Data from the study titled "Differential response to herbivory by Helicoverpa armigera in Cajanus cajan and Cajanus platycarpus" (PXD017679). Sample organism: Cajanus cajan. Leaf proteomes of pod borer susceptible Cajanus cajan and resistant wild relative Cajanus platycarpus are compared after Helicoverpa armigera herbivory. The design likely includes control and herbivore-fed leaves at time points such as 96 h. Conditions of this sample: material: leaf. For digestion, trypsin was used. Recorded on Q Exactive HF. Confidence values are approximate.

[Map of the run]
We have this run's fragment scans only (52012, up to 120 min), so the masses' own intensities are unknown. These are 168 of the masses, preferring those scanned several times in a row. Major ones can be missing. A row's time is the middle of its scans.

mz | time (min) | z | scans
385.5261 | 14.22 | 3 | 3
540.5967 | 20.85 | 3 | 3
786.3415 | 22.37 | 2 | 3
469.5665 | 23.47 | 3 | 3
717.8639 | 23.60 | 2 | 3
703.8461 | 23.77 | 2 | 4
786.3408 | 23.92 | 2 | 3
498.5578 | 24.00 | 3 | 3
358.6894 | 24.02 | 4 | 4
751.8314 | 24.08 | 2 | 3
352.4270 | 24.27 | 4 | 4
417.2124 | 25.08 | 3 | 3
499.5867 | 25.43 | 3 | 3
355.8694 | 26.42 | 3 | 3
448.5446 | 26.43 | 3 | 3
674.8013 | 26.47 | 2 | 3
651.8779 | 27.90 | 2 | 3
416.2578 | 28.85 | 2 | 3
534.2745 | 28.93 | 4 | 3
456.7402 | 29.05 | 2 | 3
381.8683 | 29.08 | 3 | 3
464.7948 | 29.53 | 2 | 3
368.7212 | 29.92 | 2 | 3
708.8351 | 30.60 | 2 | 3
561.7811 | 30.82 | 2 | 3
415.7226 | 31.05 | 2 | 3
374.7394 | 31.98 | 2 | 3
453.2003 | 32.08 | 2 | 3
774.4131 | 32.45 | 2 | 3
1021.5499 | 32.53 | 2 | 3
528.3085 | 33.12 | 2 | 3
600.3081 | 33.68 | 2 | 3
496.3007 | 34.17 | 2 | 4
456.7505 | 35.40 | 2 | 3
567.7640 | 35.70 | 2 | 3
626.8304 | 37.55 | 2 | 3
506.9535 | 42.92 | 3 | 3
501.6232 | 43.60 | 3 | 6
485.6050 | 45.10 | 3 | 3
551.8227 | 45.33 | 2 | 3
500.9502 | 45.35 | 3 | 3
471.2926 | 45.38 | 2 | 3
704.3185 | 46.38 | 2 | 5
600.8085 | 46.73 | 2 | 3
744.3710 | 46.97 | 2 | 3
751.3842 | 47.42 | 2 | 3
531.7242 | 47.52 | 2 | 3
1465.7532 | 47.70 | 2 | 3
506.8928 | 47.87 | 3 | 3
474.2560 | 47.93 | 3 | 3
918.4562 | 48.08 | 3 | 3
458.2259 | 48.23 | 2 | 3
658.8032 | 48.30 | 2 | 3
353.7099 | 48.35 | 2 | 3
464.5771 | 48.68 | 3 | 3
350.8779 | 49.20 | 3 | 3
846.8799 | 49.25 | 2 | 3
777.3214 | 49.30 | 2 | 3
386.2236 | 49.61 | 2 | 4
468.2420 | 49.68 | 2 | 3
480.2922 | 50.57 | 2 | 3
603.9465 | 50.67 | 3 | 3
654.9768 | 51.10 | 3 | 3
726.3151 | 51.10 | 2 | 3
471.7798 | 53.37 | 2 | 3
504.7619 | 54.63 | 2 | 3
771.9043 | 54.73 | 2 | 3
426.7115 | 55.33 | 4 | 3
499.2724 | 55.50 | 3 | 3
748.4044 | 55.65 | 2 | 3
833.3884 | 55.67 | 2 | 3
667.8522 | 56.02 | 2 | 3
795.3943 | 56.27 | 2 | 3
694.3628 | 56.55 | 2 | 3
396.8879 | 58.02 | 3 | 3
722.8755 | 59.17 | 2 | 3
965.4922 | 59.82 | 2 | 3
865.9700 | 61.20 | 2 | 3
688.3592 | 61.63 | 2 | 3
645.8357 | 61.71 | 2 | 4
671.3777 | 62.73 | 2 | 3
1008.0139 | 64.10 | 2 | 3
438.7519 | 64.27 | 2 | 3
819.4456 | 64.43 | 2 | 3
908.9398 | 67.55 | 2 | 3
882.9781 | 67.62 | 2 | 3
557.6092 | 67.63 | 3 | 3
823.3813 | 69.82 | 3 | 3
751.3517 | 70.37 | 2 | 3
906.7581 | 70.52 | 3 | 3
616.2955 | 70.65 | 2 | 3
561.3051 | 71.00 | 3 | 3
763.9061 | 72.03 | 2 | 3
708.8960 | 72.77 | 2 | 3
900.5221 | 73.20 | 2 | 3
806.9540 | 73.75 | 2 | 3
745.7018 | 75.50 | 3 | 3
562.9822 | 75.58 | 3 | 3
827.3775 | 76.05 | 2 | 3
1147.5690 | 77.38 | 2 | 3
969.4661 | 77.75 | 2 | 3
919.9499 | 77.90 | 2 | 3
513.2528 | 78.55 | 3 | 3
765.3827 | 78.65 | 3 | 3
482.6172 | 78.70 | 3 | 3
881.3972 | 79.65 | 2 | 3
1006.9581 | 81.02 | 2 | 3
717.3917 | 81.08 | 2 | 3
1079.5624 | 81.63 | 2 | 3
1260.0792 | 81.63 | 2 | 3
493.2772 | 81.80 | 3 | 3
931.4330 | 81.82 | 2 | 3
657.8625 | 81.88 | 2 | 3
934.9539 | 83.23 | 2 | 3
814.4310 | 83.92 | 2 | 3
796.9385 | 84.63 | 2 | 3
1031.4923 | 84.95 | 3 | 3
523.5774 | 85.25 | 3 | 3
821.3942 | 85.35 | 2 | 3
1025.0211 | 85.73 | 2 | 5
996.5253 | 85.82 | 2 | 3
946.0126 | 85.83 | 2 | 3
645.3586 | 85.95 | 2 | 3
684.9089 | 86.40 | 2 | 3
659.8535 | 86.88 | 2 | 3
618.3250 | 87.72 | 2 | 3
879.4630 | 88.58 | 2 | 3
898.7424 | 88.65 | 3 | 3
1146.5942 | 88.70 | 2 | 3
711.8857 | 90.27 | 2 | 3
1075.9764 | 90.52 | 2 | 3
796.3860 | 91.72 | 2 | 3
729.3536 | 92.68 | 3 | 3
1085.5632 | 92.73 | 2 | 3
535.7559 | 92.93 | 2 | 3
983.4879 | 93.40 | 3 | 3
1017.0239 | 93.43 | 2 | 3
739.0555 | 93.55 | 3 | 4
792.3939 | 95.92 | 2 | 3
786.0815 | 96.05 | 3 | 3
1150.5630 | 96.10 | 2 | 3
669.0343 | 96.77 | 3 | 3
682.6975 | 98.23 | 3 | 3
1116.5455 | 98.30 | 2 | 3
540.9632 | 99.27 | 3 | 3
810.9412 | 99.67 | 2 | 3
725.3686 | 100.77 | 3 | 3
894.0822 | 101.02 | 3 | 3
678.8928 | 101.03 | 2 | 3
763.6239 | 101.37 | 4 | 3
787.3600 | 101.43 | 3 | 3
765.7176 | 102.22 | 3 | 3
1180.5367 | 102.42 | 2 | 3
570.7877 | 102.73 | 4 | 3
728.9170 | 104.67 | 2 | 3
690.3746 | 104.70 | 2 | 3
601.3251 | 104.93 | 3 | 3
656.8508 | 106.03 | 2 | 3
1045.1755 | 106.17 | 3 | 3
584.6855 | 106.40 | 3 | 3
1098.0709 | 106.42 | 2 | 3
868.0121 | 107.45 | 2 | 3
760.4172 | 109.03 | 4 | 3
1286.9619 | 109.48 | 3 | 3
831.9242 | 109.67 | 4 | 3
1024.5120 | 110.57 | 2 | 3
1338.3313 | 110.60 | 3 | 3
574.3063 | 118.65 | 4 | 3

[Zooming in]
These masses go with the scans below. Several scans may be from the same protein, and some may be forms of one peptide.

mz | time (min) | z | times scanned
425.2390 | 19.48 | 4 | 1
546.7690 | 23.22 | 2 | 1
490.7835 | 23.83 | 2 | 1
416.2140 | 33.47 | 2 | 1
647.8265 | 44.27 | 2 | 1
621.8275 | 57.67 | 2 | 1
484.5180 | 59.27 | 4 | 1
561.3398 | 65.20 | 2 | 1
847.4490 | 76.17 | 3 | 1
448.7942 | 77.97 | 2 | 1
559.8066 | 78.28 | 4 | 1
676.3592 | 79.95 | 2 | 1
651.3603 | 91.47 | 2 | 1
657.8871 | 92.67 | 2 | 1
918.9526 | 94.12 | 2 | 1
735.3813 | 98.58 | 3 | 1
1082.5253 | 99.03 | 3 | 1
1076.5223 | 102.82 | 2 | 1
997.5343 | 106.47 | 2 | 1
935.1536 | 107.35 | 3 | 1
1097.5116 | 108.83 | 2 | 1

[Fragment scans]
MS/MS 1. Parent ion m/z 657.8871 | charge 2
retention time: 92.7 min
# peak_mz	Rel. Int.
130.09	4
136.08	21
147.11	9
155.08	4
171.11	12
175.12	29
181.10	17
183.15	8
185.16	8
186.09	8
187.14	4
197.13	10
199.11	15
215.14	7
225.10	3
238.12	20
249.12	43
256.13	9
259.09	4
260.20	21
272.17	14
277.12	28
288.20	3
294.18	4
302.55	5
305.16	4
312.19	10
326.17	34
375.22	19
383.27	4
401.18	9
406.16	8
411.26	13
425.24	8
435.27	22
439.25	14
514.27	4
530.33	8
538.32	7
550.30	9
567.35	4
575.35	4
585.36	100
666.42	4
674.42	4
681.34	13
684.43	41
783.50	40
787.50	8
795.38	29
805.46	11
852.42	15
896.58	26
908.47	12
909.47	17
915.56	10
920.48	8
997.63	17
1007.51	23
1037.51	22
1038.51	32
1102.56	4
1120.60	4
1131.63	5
What it could be:
1. YGPTLVVPIDLK (prob. 0.99)
Assigned peaks: 130.09 is y1-NH3+ | 136.08 is Y immonium | 147.11 is y1+ | 238.12 is int. GPT-H2O | 256.13 is int. GPT | 260.20 is y2+ | 294.18 is int. PTL-H2O | 312.19 is int. PTL | 326.17 is int. PID | 375.22 is y3+ | 401.18 is b4-H2O+ | 411.26 is int. PTLV | 425.24 is int. VPID | 439.25 is int. PIDL | 514.27 is b5-H2O+ | 567.35 is y5-H2O+ | 585.36 is y5+ | 666.42 is y6-H2O+ | 684.43 is y6+ | 783.50 is y7+ | 896.58 is y8+ | 997.63 is y9+
Apparently also in the isolation window: FEELNMDLFR/2 at m/z 657.31, with 175.12 is y1+ | 277.12 is b2+ | 406.16 is b3+ | 435.27 is y3+ | 550.30 is y4+ | 681.34 is y5+ | 795.38 is y6+ | 908.47 is y7+ | 1037.51 is y8+

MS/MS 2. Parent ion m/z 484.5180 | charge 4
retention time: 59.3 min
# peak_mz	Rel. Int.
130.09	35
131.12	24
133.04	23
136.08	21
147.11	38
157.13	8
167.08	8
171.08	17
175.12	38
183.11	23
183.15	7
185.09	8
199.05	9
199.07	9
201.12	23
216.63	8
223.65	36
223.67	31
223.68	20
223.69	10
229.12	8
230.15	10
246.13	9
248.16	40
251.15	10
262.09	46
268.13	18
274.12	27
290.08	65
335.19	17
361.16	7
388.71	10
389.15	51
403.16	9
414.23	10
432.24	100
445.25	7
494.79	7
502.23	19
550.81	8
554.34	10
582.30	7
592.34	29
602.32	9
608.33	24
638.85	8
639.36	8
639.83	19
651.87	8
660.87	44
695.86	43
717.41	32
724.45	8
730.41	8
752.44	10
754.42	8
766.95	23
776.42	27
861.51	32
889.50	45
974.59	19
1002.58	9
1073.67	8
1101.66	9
What it could be:
1. LC(cam)EVLHSRPLANLPSTK (prob. 0.99)
Assigned peaks: 130.09 is y1-NH3+ | 133.04 is C(cam) immonium | 147.11 is y1+ | 216.63 is y4++ | 230.15 is y2-H2O+ | 246.13 is a2+ | 248.16 is y2+ | 274.12 is b2+ | 335.19 is y3+ | 389.15 is int. C(cam)EV | 403.16 is b3+ | 414.23 is y4-H2O+ | 432.24 is y4+ | 502.23 is b4+ | 592.34 is y11++ | 638.85 is b11++ | 651.87 is y12-H2O++ | 660.87 is y12++ | 695.86 is b12++ | 717.41 is y13++ | 730.41 is y7+ | 766.95 is y14++

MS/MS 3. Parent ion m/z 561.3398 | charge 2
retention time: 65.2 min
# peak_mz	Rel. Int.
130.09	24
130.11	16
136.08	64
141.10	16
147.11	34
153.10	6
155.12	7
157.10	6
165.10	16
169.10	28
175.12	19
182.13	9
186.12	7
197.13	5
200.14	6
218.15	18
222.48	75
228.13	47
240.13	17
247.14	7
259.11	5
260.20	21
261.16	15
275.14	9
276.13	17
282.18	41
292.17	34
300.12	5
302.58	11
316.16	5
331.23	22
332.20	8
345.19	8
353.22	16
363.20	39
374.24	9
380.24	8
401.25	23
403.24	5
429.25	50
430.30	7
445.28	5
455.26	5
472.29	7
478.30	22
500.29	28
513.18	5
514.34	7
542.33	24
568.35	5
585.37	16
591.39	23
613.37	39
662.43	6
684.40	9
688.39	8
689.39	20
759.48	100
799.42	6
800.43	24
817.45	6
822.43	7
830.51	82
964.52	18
What it could be:
1. YKAPALFLAK (prob. 0.99)
Assigned peaks: 130.09 is y1-NH3+ | 136.08 is Y immonium | 147.11 is y1+ | 200.14 is y2-H2O+ | 218.15 is y2+ | 240.13 is int. APA | 275.14 is b2-NH3+ | 282.18 is int. PAL | 292.17 is b2+ | 331.23 is y3+ | 332.20 is int. ALF | 345.19 is b3-H2O+ | 353.22 is int. APAL | 363.20 is b3+ | 374.24 is int. LFL | 380.24 is y7++ | 429.25 is int. PALF | 445.28 is int. ALFL | 478.30 is y4+ | 542.33 is int. PALFL | 591.39 is y5+ | 613.37 is int. PALFLA | 662.43 is y6+ | 759.48 is y7+ | 830.51 is y8+

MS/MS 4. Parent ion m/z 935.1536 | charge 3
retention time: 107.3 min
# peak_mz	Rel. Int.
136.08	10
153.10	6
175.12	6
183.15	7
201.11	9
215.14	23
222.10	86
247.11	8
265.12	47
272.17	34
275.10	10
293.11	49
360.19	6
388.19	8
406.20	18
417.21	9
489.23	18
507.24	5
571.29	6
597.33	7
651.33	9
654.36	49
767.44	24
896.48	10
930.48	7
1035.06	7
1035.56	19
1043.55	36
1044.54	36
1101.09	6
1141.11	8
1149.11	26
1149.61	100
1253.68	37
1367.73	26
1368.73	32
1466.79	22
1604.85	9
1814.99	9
What it could be:
1. EYLTPMGPTPLHVNPIFEIGPVEPR (prob. 0.99)
Assigned peaks: 136.08 is Y immonium | 175.12 is y1+ | 215.14 is int. LT | 265.12 is a2+ | 272.17 is y2+ | 275.10 is b2-H2O+ | 293.11 is b2+ | 388.19 is b3-H2O+ | 406.20 is b3+ | 489.23 is b4-H2O+ | 507.24 is b4+ | 597.33 is y5+ | 654.36 is y6+ | 767.44 is y7+ | 896.48 is y8+ | 1035.06 is y19++ | 1043.55 is y9+ | 1149.11 is y21++ | 1253.68 is y11+ | 1367.73 is y12+ | 1368.73 is y12+ 13C | 1466.79 is y13+

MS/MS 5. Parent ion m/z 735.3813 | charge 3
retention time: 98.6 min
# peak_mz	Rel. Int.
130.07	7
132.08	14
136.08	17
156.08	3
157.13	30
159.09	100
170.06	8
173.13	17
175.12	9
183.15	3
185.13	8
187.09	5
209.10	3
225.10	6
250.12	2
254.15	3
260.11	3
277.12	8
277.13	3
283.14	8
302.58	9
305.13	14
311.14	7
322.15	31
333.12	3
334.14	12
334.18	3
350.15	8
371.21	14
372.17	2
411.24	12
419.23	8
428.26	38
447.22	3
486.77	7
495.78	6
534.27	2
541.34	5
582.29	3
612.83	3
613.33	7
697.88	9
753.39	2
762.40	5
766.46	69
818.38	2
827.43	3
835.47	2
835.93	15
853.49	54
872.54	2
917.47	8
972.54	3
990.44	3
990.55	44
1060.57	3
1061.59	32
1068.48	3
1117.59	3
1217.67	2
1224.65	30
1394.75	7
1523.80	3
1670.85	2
What it could be:
1. AIWYFEGIYAHSPQIPGVR (prob. 0.99)
Assigned peaks: 136.08 is Y immonium | 157.13 is a2+ | 159.09 is W immonium | 175.12 is y1+ | 185.13 is b2+ | 209.10 is int. AH | 225.10 is int. HS | 254.15 is int. PGV | 277.12 is int. FE | 283.14 is int. YF-CO | 311.14 is int. YF | 322.15 is int. WY-CO | 334.14 is int. FEG | 334.18 is int. GIY | 350.15 is int. WY | 371.21 is b3+ | 372.17 is int. YAH | 411.24 is y4-NH3+ | 428.26 is y4+ | 447.22 is int. FEGI | 486.77 is y9-H2O++ | 495.78 is y9++ | 534.27 is b4+ | 541.34 is y5+ | 612.83 is y11++ | 697.88 is y13++ | 753.39 is y14-H2O++ | 762.40 is y14++ | 766.46 is y7+ | 835.47 is y8-H2O+ | 835.93 is y15++ | 853.49 is y8+ | 917.47 is y16++ | 972.54 is y9-H2O+ | 990.55 is y9+ | 1061.59 is y10+ | 1224.65 is y11+ | 1394.75 is y13+ | 1523.80 is y14+ | 1670.85 is y15+

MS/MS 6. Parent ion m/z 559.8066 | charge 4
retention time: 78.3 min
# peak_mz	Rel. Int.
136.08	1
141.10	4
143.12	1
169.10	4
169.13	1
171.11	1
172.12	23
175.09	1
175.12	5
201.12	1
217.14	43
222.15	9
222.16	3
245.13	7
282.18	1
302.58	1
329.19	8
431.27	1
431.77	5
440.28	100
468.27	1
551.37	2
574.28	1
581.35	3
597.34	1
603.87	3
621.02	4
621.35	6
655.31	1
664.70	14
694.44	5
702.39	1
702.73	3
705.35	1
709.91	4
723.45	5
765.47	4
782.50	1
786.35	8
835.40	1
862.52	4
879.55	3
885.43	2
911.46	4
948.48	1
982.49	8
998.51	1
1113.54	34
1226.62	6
What it could be:
1. MIMATNRPDVLDPALLRPGR (prob. 0.99)
Assigned peaks: 141.10 is int. PA-CO | 169.10 is int. PA | 175.12 is y1+ | 217.14 is a2+ | 245.13 is b2+ | 282.18 is int. PAL | 329.19 is y3+ | 431.77 is y8-NH3++ | 440.28 is y8++ | 468.27 is y4-NH3+ | 551.37 is int. PALLR | 581.35 is y5-NH3+ | 597.34 is y16+++ | 603.87 is y11++ | 621.02 is y17+++ | 621.35 is y17+++ 13C | 664.70 is y18+++ | 694.44 is y6-NH3+ | 702.39 is y19+++ | 702.73 is y19+++ 13C | 709.91 is y13++ | 765.47 is y7-NH3+ | 782.50 is y7+ | 862.52 is y8-NH3+ | 879.55 is y8+

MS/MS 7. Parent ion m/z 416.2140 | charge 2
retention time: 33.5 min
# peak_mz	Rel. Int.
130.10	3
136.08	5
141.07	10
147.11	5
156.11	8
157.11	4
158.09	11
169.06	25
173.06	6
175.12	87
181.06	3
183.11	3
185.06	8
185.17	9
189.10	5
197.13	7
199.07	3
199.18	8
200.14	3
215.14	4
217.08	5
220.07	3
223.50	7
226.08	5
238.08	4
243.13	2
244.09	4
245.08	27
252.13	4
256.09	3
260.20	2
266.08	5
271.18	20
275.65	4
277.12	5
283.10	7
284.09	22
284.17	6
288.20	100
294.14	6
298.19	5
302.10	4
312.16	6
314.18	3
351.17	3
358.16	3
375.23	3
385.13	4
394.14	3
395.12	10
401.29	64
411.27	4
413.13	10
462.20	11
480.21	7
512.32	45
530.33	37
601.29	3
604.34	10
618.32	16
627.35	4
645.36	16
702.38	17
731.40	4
What it could be:
1. EDGEIIR (prob. 0.50)
Assigned peaks: 157.11 is y1-H2O+ | 158.09 is y1-NH3+ | 173.06 is int. DG | 175.12 is y1+ | 215.14 is int. EI-CO | 217.08 is a2+ | 243.13 is int. EI | 245.08 is b2+ | 271.18 is y2-NH3+ | 284.09 is b3-H2O+ | 288.20 is y2+ | 302.10 is b3+ | 401.29 is y3+ | 413.13 is b4-H2O+ | 512.32 is y4-H2O+ | 530.33 is y4+ | 702.38 is y6+

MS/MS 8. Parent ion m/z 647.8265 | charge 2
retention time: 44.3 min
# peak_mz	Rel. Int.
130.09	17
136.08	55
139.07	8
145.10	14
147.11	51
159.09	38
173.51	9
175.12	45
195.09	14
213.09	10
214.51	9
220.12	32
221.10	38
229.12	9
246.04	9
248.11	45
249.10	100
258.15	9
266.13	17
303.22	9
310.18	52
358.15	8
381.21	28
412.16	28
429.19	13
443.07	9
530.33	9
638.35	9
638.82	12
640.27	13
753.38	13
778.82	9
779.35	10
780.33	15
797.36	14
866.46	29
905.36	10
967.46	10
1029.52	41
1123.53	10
What it could be:
1. QHYLDASVAYK (prob. 0.99)
Assigned peaks: 130.09 is y1-NH3+ | 136.08 is Y immonium | 147.11 is y1+ | 229.12 is int. LD | 248.11 is b2-H2O+ | 249.10 is b2-NH3+ | 258.15 is int. ASV | 266.13 is b2+ | 310.18 is y2+ | 381.21 is y3+ | 412.16 is b3-NH3+ | 429.19 is b3+ | 638.35 is y6+ | 638.82 is precursor-H2O++ | 640.27 is b5-NH3+ | 753.38 is y7+ | 797.36 is b7-H2O+ | 866.46 is y8+ | 967.46 is b9-H2O+ | 1029.52 is y9+

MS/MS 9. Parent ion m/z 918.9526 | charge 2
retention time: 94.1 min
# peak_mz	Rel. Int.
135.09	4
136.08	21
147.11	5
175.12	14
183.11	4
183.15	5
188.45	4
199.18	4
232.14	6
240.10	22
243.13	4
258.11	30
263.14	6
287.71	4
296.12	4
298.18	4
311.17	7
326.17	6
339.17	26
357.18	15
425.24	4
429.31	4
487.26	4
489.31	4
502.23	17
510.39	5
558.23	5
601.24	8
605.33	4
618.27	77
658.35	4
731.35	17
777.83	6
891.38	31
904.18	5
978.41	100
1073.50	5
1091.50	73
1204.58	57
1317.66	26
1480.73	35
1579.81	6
What it could be:
1. EQVYLLLSC(cam)IPC(cam)EGR (prob. 0.99)
Assigned peaks: 136.08 is Y immonium | 175.12 is y1+ | 232.14 is y2+ | 240.10 is b2-H2O+ | 258.11 is b2+ | 263.14 is int. VY | 339.17 is b3-H2O+ | 357.18 is b3+ | 489.31 is int. VYLL | 502.23 is b4-H2O+ | 601.24 is y5-NH3+ | 618.27 is y5+ | 731.35 is y6+ | 891.38 is y7+ | 978.41 is y8+ | 1091.50 is y9+ | 1204.58 is y10+ | 1317.66 is y11+ | 1480.73 is y12+ | 1579.81 is y13+

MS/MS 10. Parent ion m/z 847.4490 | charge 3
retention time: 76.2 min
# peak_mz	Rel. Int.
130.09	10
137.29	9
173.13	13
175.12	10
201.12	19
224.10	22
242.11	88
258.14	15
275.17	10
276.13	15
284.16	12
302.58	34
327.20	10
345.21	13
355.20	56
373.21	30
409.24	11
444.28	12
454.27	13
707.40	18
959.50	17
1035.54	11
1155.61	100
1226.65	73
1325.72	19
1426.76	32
What it could be:
1. ATSLVVDGGGGSITVAPVHDGYVLQK (prob. 0.90)
Assigned peaks: 130.09 is y1-NH3+ | 173.13 is int. SL-CO | 201.12 is int. SL | 242.11 is b3-H2O+ | 258.14 is y2-NH3+ | 275.17 is y2+ | 345.21 is a4+ | 355.20 is b4-H2O+ | 373.21 is b4+ | 454.27 is b5-H2O+ | 707.40 is y6+ | 959.50 is y8+ | 1155.61 is y10+ | 1226.65 is y11+ | 1325.72 is y12+ | 1426.76 is y13+

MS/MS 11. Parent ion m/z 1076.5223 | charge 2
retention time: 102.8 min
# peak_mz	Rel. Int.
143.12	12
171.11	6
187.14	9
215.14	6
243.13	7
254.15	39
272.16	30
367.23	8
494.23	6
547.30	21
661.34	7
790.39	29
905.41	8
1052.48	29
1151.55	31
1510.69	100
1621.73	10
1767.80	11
What it could be:
1. GITIEQPFDVFDENPQFR (prob. 0.99)
Assigned peaks: 143.12 is a2+ | 171.11 is b2+ | 187.14 is int. IT-CO | 215.14 is int. IT | 243.13 is int. IE | 254.15 is b3-H2O+ | 272.16 is b3+ | 367.23 is b4-H2O+ | 547.30 is y4+ | 661.34 is y5+ | 790.39 is y6+ | 905.41 is y7+ | 1052.48 is y8+ | 1151.55 is y9+ | 1510.69 is y12+ | 1621.73 is y13-NH3+ | 1767.80 is y14+

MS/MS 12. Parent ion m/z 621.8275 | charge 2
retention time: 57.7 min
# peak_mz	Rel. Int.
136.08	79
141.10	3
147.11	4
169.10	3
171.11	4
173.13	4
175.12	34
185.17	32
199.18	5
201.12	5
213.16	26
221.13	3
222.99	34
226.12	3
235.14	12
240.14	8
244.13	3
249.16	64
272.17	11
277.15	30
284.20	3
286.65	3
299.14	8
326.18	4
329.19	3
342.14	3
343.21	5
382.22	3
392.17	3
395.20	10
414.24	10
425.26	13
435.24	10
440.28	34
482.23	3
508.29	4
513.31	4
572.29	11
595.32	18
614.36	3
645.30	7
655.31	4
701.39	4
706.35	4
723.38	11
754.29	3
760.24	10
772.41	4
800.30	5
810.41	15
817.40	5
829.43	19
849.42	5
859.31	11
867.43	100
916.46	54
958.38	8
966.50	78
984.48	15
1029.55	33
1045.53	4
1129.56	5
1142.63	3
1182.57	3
What it could be:
1. LYVGSQSLGYR (prob. 0.99)
Assigned peaks: 136.08 is Y immonium | 171.11 is int. LG | 173.13 is int. SL-CO | 175.12 is y1+ | 201.12 is int. SL | 226.12 is int. VGS-H2O | 244.13 is int. VGS | 249.16 is a2+ | 277.15 is b2+ | 395.20 is y3+ | 508.29 is y4+ | 595.32 is y5+ | 706.35 is y6-NH3+ | 723.38 is y6+ | 810.41 is y7+ | 849.42 is y8-H2O+ | 867.43 is y8+ | 966.50 is y9+ | 1129.56 is y10+

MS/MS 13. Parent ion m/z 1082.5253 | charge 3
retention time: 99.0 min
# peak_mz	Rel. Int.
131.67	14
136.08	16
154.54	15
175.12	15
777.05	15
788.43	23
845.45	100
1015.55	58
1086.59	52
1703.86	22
What it could be:
1. EVDPVVYNMLHEDPGNVSYAAVGGLSDQIR isolated at M+1 (prob. 0.60)
Assigned peaks: 136.08 is Y immonium | 175.12 is y1+ | 788.43 is y7+ | 845.45 is y8+ | 1015.55 is y10+ | 1086.59 is y11+ | 1703.86 is y17+

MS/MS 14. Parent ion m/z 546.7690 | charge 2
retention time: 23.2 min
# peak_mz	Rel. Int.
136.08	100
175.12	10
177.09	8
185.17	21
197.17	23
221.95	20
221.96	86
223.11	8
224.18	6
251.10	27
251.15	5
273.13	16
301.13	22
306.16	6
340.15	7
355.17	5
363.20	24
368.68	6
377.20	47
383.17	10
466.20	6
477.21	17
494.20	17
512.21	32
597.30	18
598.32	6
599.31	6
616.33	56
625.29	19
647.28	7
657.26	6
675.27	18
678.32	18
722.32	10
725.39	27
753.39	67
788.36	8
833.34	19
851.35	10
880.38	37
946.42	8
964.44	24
What it could be:
1. KLESSAHYSA (prob. 0.99)
Assigned peaks: 136.08 is Y immonium | 177.09 is y2+ | 223.11 is int. YS-CO | 224.18 is b2-H2O+ | 251.10 is int. YS | 273.13 is int. HY-CO | 301.13 is int. HY | 340.15 is y3+ | 368.68 is b7-NH3++ | 377.20 is b7++ | 383.17 is int. SSAH | 477.21 is y4+ | 598.32 is b6-H2O+ | 599.31 is b6-NH3+ | 616.33 is b6+ | 722.32 is y7+ | 725.39 is a7+ | 753.39 is b7+ | 833.34 is y8-H2O+ | 851.35 is y8+ | 946.42 is y9-H2O+ | 964.44 is y9+

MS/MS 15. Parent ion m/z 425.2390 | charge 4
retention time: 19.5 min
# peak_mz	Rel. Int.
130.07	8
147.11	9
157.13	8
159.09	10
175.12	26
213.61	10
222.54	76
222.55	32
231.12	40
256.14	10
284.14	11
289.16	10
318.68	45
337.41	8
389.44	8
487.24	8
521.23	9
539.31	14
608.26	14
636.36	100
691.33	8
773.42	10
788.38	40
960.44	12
What it could be:
1. KKPWEQKHPLHNR (prob. 0.99)
Assigned peaks: 159.09 is W immonium | 175.12 is y1+ | 213.61 is y3++ | 256.14 is int. PW-CO | 284.14 is int. PW | 289.16 is y2+ | 318.68 is y5++ | 539.31 is y4+ | 636.36 is y5+ | 773.42 is y6+

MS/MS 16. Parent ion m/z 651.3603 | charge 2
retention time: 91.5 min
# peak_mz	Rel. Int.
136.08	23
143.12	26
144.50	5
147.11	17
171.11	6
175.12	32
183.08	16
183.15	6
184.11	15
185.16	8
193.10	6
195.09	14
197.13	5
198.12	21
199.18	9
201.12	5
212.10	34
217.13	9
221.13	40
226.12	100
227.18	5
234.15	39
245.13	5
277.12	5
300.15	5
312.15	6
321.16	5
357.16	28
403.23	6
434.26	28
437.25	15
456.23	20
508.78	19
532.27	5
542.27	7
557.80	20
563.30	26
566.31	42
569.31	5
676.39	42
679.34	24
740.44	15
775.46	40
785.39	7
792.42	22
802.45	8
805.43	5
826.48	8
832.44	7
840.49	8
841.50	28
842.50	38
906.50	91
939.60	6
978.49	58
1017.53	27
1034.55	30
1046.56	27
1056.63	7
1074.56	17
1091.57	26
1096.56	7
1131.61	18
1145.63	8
What it could be:
1. GLPQMVIESISK (prob. 0.99)
Assigned peaks: 143.12 is a2+ | 147.11 is y1+ | 171.11 is b2+ | 234.15 is y2+ | 357.16 is int. PQM | 434.26 is y4+ | 456.23 is int. PQMV | 508.78 is y9-H2O++ | 557.80 is y10-NH3++ | 563.30 is y5+ | 566.31 is y10++ | 676.39 is y6+ | 775.46 is y7+ | 906.50 is y8+ | 1017.53 is y9-NH3+ | 1034.55 is y9+ | 1131.61 is y10+

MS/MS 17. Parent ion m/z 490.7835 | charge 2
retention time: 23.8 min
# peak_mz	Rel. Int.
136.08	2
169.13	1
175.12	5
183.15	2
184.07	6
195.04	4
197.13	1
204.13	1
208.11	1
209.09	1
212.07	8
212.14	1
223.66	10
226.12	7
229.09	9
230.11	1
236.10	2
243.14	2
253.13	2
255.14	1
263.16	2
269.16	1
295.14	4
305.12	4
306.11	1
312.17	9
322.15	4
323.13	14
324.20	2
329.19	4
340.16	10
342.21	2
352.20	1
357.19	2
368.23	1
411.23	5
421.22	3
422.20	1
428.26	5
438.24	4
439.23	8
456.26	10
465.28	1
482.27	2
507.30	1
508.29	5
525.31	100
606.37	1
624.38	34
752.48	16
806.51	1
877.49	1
What it could be:
1. NNKVPVGPR (prob. 0.99)
Assigned peaks: 169.13 is int. VP-CO | 175.12 is y1+ | 197.13 is int. VP | 212.07 is b2-NH3+ | 229.09 is b2+ | 243.14 is int. NK | 255.14 is y2-NH3+ | 263.16 is y5++ | 312.17 is y3-NH3+ | 329.19 is y3+ | 340.16 is b3-NH3+ | 342.21 is int. NKV | 357.19 is b3+ | 368.23 is y7-NH3++ | 411.23 is y4-NH3+ | 428.26 is y4+ | 438.24 is b4-H2O+ | 439.23 is b4-NH3+ | 456.26 is b4+ | 482.27 is precursor-NH3++ | 508.29 is y5-NH3+ | 525.31 is y5+ | 624.38 is y6+ | 752.48 is y7+

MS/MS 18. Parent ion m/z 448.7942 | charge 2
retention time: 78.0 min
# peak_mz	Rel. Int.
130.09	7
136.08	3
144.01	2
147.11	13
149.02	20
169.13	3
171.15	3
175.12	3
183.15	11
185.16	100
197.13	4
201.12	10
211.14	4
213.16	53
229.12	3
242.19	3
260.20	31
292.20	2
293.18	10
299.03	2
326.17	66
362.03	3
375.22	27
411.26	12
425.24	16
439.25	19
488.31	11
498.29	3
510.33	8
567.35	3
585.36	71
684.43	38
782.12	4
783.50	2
Compared with scan 1, the neutral mass is about 418.19 Da lighter. The peaks in common include that scan's y1+, y2+, y3+, y5+, y6+ and y7+.
What it could be:
1. LVVPIDLK (prob. 0.99)
Assigned peaks: 130.09 is y1-NH3+ | 147.11 is y1+ | 169.13 is int. VP-CO | 183.15 is int. PI-CO | 185.16 is a2+ | 197.13 is int. VP | 201.12 is int. ID-CO | 211.14 is int. PI | 213.16 is b2+ | 229.12 is int. ID | 242.19 is y2-H2O+ | 260.20 is y2+ | 293.18 is y5++ | 326.17 is int. PID | 375.22 is y3+ | 425.24 is int. VPID | 439.25 is int. PIDL | 488.31 is y4+ | 567.35 is y5-H2O+ | 585.36 is y5+ | 684.43 is y6+ | 783.50 is y7+

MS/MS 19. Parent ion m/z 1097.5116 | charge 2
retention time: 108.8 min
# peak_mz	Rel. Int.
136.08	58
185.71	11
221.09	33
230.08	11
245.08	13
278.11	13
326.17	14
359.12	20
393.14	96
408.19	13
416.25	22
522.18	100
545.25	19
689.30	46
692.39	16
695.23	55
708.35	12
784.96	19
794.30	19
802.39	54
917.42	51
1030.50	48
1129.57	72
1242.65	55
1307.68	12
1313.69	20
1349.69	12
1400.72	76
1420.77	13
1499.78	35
What it could be:
1. (ac)-MYGGDEVSAIVIDLGSHTC(cam)K (prob. 0.99)
Assigned peaks: 136.08 is Y immonium | 221.09 is int. YG | 230.08 is int. GGD | 245.08 is int. DE | 278.11 is int. YGG | 359.12 is int. GGDE | 393.14 is int. YGGD | 408.19 is y3+ | 545.25 is y4+ | 689.30 is y6+ | 695.23 is b6+ | 794.30 is b7+ | 802.39 is y7+ | 917.42 is y8+ | 1030.50 is y9+ | 1129.57 is y10+ | 1242.65 is y11+ | 1313.69 is y12+ | 1400.72 is y13+ | 1499.78 is y14+

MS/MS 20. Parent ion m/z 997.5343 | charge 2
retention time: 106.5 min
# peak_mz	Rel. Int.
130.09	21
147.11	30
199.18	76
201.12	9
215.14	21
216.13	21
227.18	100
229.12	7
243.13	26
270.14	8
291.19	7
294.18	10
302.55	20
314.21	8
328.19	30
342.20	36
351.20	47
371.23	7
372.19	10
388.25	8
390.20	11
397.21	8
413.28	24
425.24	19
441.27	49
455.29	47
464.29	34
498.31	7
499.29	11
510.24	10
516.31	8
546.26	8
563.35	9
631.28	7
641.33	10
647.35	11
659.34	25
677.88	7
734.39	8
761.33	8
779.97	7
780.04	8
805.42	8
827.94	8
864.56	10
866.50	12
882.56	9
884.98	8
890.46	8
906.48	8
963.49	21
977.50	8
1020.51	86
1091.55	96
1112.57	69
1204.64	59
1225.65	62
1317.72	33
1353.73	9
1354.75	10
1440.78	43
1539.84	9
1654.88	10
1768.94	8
What it could be:
1. ELFSSILLAGGTASMQQLK (prob. 0.99)
Assigned peaks: 130.09 is y1-NH3+ | 147.11 is y1+ | 215.14 is a2+ | 243.13 is b2+ | 314.21 is int. SIL | 371.23 is y3-NH3+ | 372.19 is b3-H2O+ | 388.25 is y3+ | 390.20 is b3+ | 498.31 is y4-H2O+ | 499.29 is y4-NH3+ | 516.31 is y4+ | 546.26 is b5-H2O+ | 647.35 is y5+ | 659.34 is b6-H2O+ | 734.39 is y6+ | 805.42 is y7+ | 906.48 is y8+ | 963.49 is y9+ | 1020.51 is y10+ | 1091.55 is y11+ | 1204.64 is y12+ | 1317.72 is y13+
Apparently also in the isolation window: ILIDVSKIDMTTTVLGFK/2 at m/z 997.57, with 227.18 is b2+ | 294.18 is y2+ | 351.20 is y3+ | 455.29 is b4+ | 464.29 is y4+ | 563.35 is y5+ | 866.50 is y8+ | 1112.57 is y10+ | 1225.65 is y11+ | 1440.78 is y13+ | 1539.84 is y14+ | 1654.88 is y15+

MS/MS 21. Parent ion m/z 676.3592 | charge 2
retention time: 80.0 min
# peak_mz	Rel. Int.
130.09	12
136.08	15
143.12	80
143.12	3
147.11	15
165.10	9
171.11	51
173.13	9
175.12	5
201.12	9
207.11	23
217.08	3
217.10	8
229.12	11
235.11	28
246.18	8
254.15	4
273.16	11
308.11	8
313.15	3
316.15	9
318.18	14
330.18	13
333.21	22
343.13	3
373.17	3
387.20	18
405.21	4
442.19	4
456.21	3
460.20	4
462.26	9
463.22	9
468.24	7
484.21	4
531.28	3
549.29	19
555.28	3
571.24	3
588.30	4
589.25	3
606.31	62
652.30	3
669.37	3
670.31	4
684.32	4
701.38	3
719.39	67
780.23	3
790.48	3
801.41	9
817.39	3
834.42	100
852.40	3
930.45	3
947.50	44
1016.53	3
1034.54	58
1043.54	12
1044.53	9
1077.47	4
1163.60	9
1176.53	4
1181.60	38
What it could be: no confident match

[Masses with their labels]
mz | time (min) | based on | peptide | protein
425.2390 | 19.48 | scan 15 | KKPWEQKHPLHNR | Formamidase (A0A151SKB1)
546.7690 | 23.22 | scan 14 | KLESSAHYSA | 26S protease regulatory subunit S10B (A0A151RMF0)
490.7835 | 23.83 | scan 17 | NNKVPVGPR | Formamidase (A0A151SKB1)
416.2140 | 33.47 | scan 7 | EDGEIIR (uncertain) | -
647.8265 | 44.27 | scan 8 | QHYLDASVAYK | Formamidase (A0A151SKB1)
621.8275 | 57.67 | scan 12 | LYVGSQSLGYR | Actin-related protein 4 (A0A151R339)
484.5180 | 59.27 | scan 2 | LC(cam)EVLHSRPLANLPSTK | Formamidase (A0A151SKB1)
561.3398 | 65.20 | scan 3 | YKAPALFLAK | Actin-related protein 4 (A0A151R339)
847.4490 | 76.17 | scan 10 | ATSLVVDGGGGSITVAPVHDGYVLQK | Actin-related protein 4 (A0A151R339)
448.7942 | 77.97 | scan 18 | LVVPIDLK | Formamidase (A0A151SKB1)
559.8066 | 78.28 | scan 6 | MIMATNRPDVLDPALLRPGR | 26S protease regulatory subunit S10B (A0A151RMF0)
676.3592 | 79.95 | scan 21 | no label | -
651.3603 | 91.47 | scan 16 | GLPQMVIESISK | Actin-related protein 4 (A0A151R339)
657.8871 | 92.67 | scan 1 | YGPTLVVPIDLK | Formamidase (A0A151SKB1)
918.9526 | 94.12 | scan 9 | EQVYLLLSC(cam)IPC(cam)EGR | Formamidase (A0A151SKB1)
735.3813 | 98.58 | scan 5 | AIWYFEGIYAHSPQIPGVR | Formamidase (A0A151SKB1)
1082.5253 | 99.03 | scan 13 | EVDPVVYNMLHEDPGNVSYAAVGGLSDQIR isolated at M+1 (uncertain) | 26S protease regulatory subunit S10B (A0A151RMF0), if the peptide is right
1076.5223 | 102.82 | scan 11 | GITIEQPFDVFDENPQFR | Protein argonaute 4A (A0A151TKW1)
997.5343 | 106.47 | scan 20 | ELFSSILLAGGTASMQQLK | Actin-related protein 4 (A0A151R339)
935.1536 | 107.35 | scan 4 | EYLTPMGPTPLHVNPIFEIGPVEPR | Formamidase (A0A151SKB1)
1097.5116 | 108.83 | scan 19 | (ac)-MYGGDEVSAIVIDLGSHTC(cam)K | Actin-related protein 4 (A0A151R339)

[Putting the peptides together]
- Scans 1, 2, 4, 5, 8, 9, 15, 17 and 18: 9 peptides of Formamidase (KK1_001402, A0A151SKB1). These scans cover residues 4-28, 224-242, 281-297, 392-416, 434-444, 462-476 and 505-513 of its 539 residues.
- Scans 3, 10, 12, 16, 19 and 20: 6 peptides of Actin-related protein 4 (KK1_041863, A0A151R339). These scans cover residues 1-20, 79-89, 155-164, 176-201, 340-351 and 359-377 of its 387 residues.
- Scans 6 and 14: 2 peptides of 26S protease regulatory subunit S10B (KK1_034860, A0A151RMF0). These scans cover residues 305-324 and 409-418 of its 423 residues. Scan 13 may belong here too.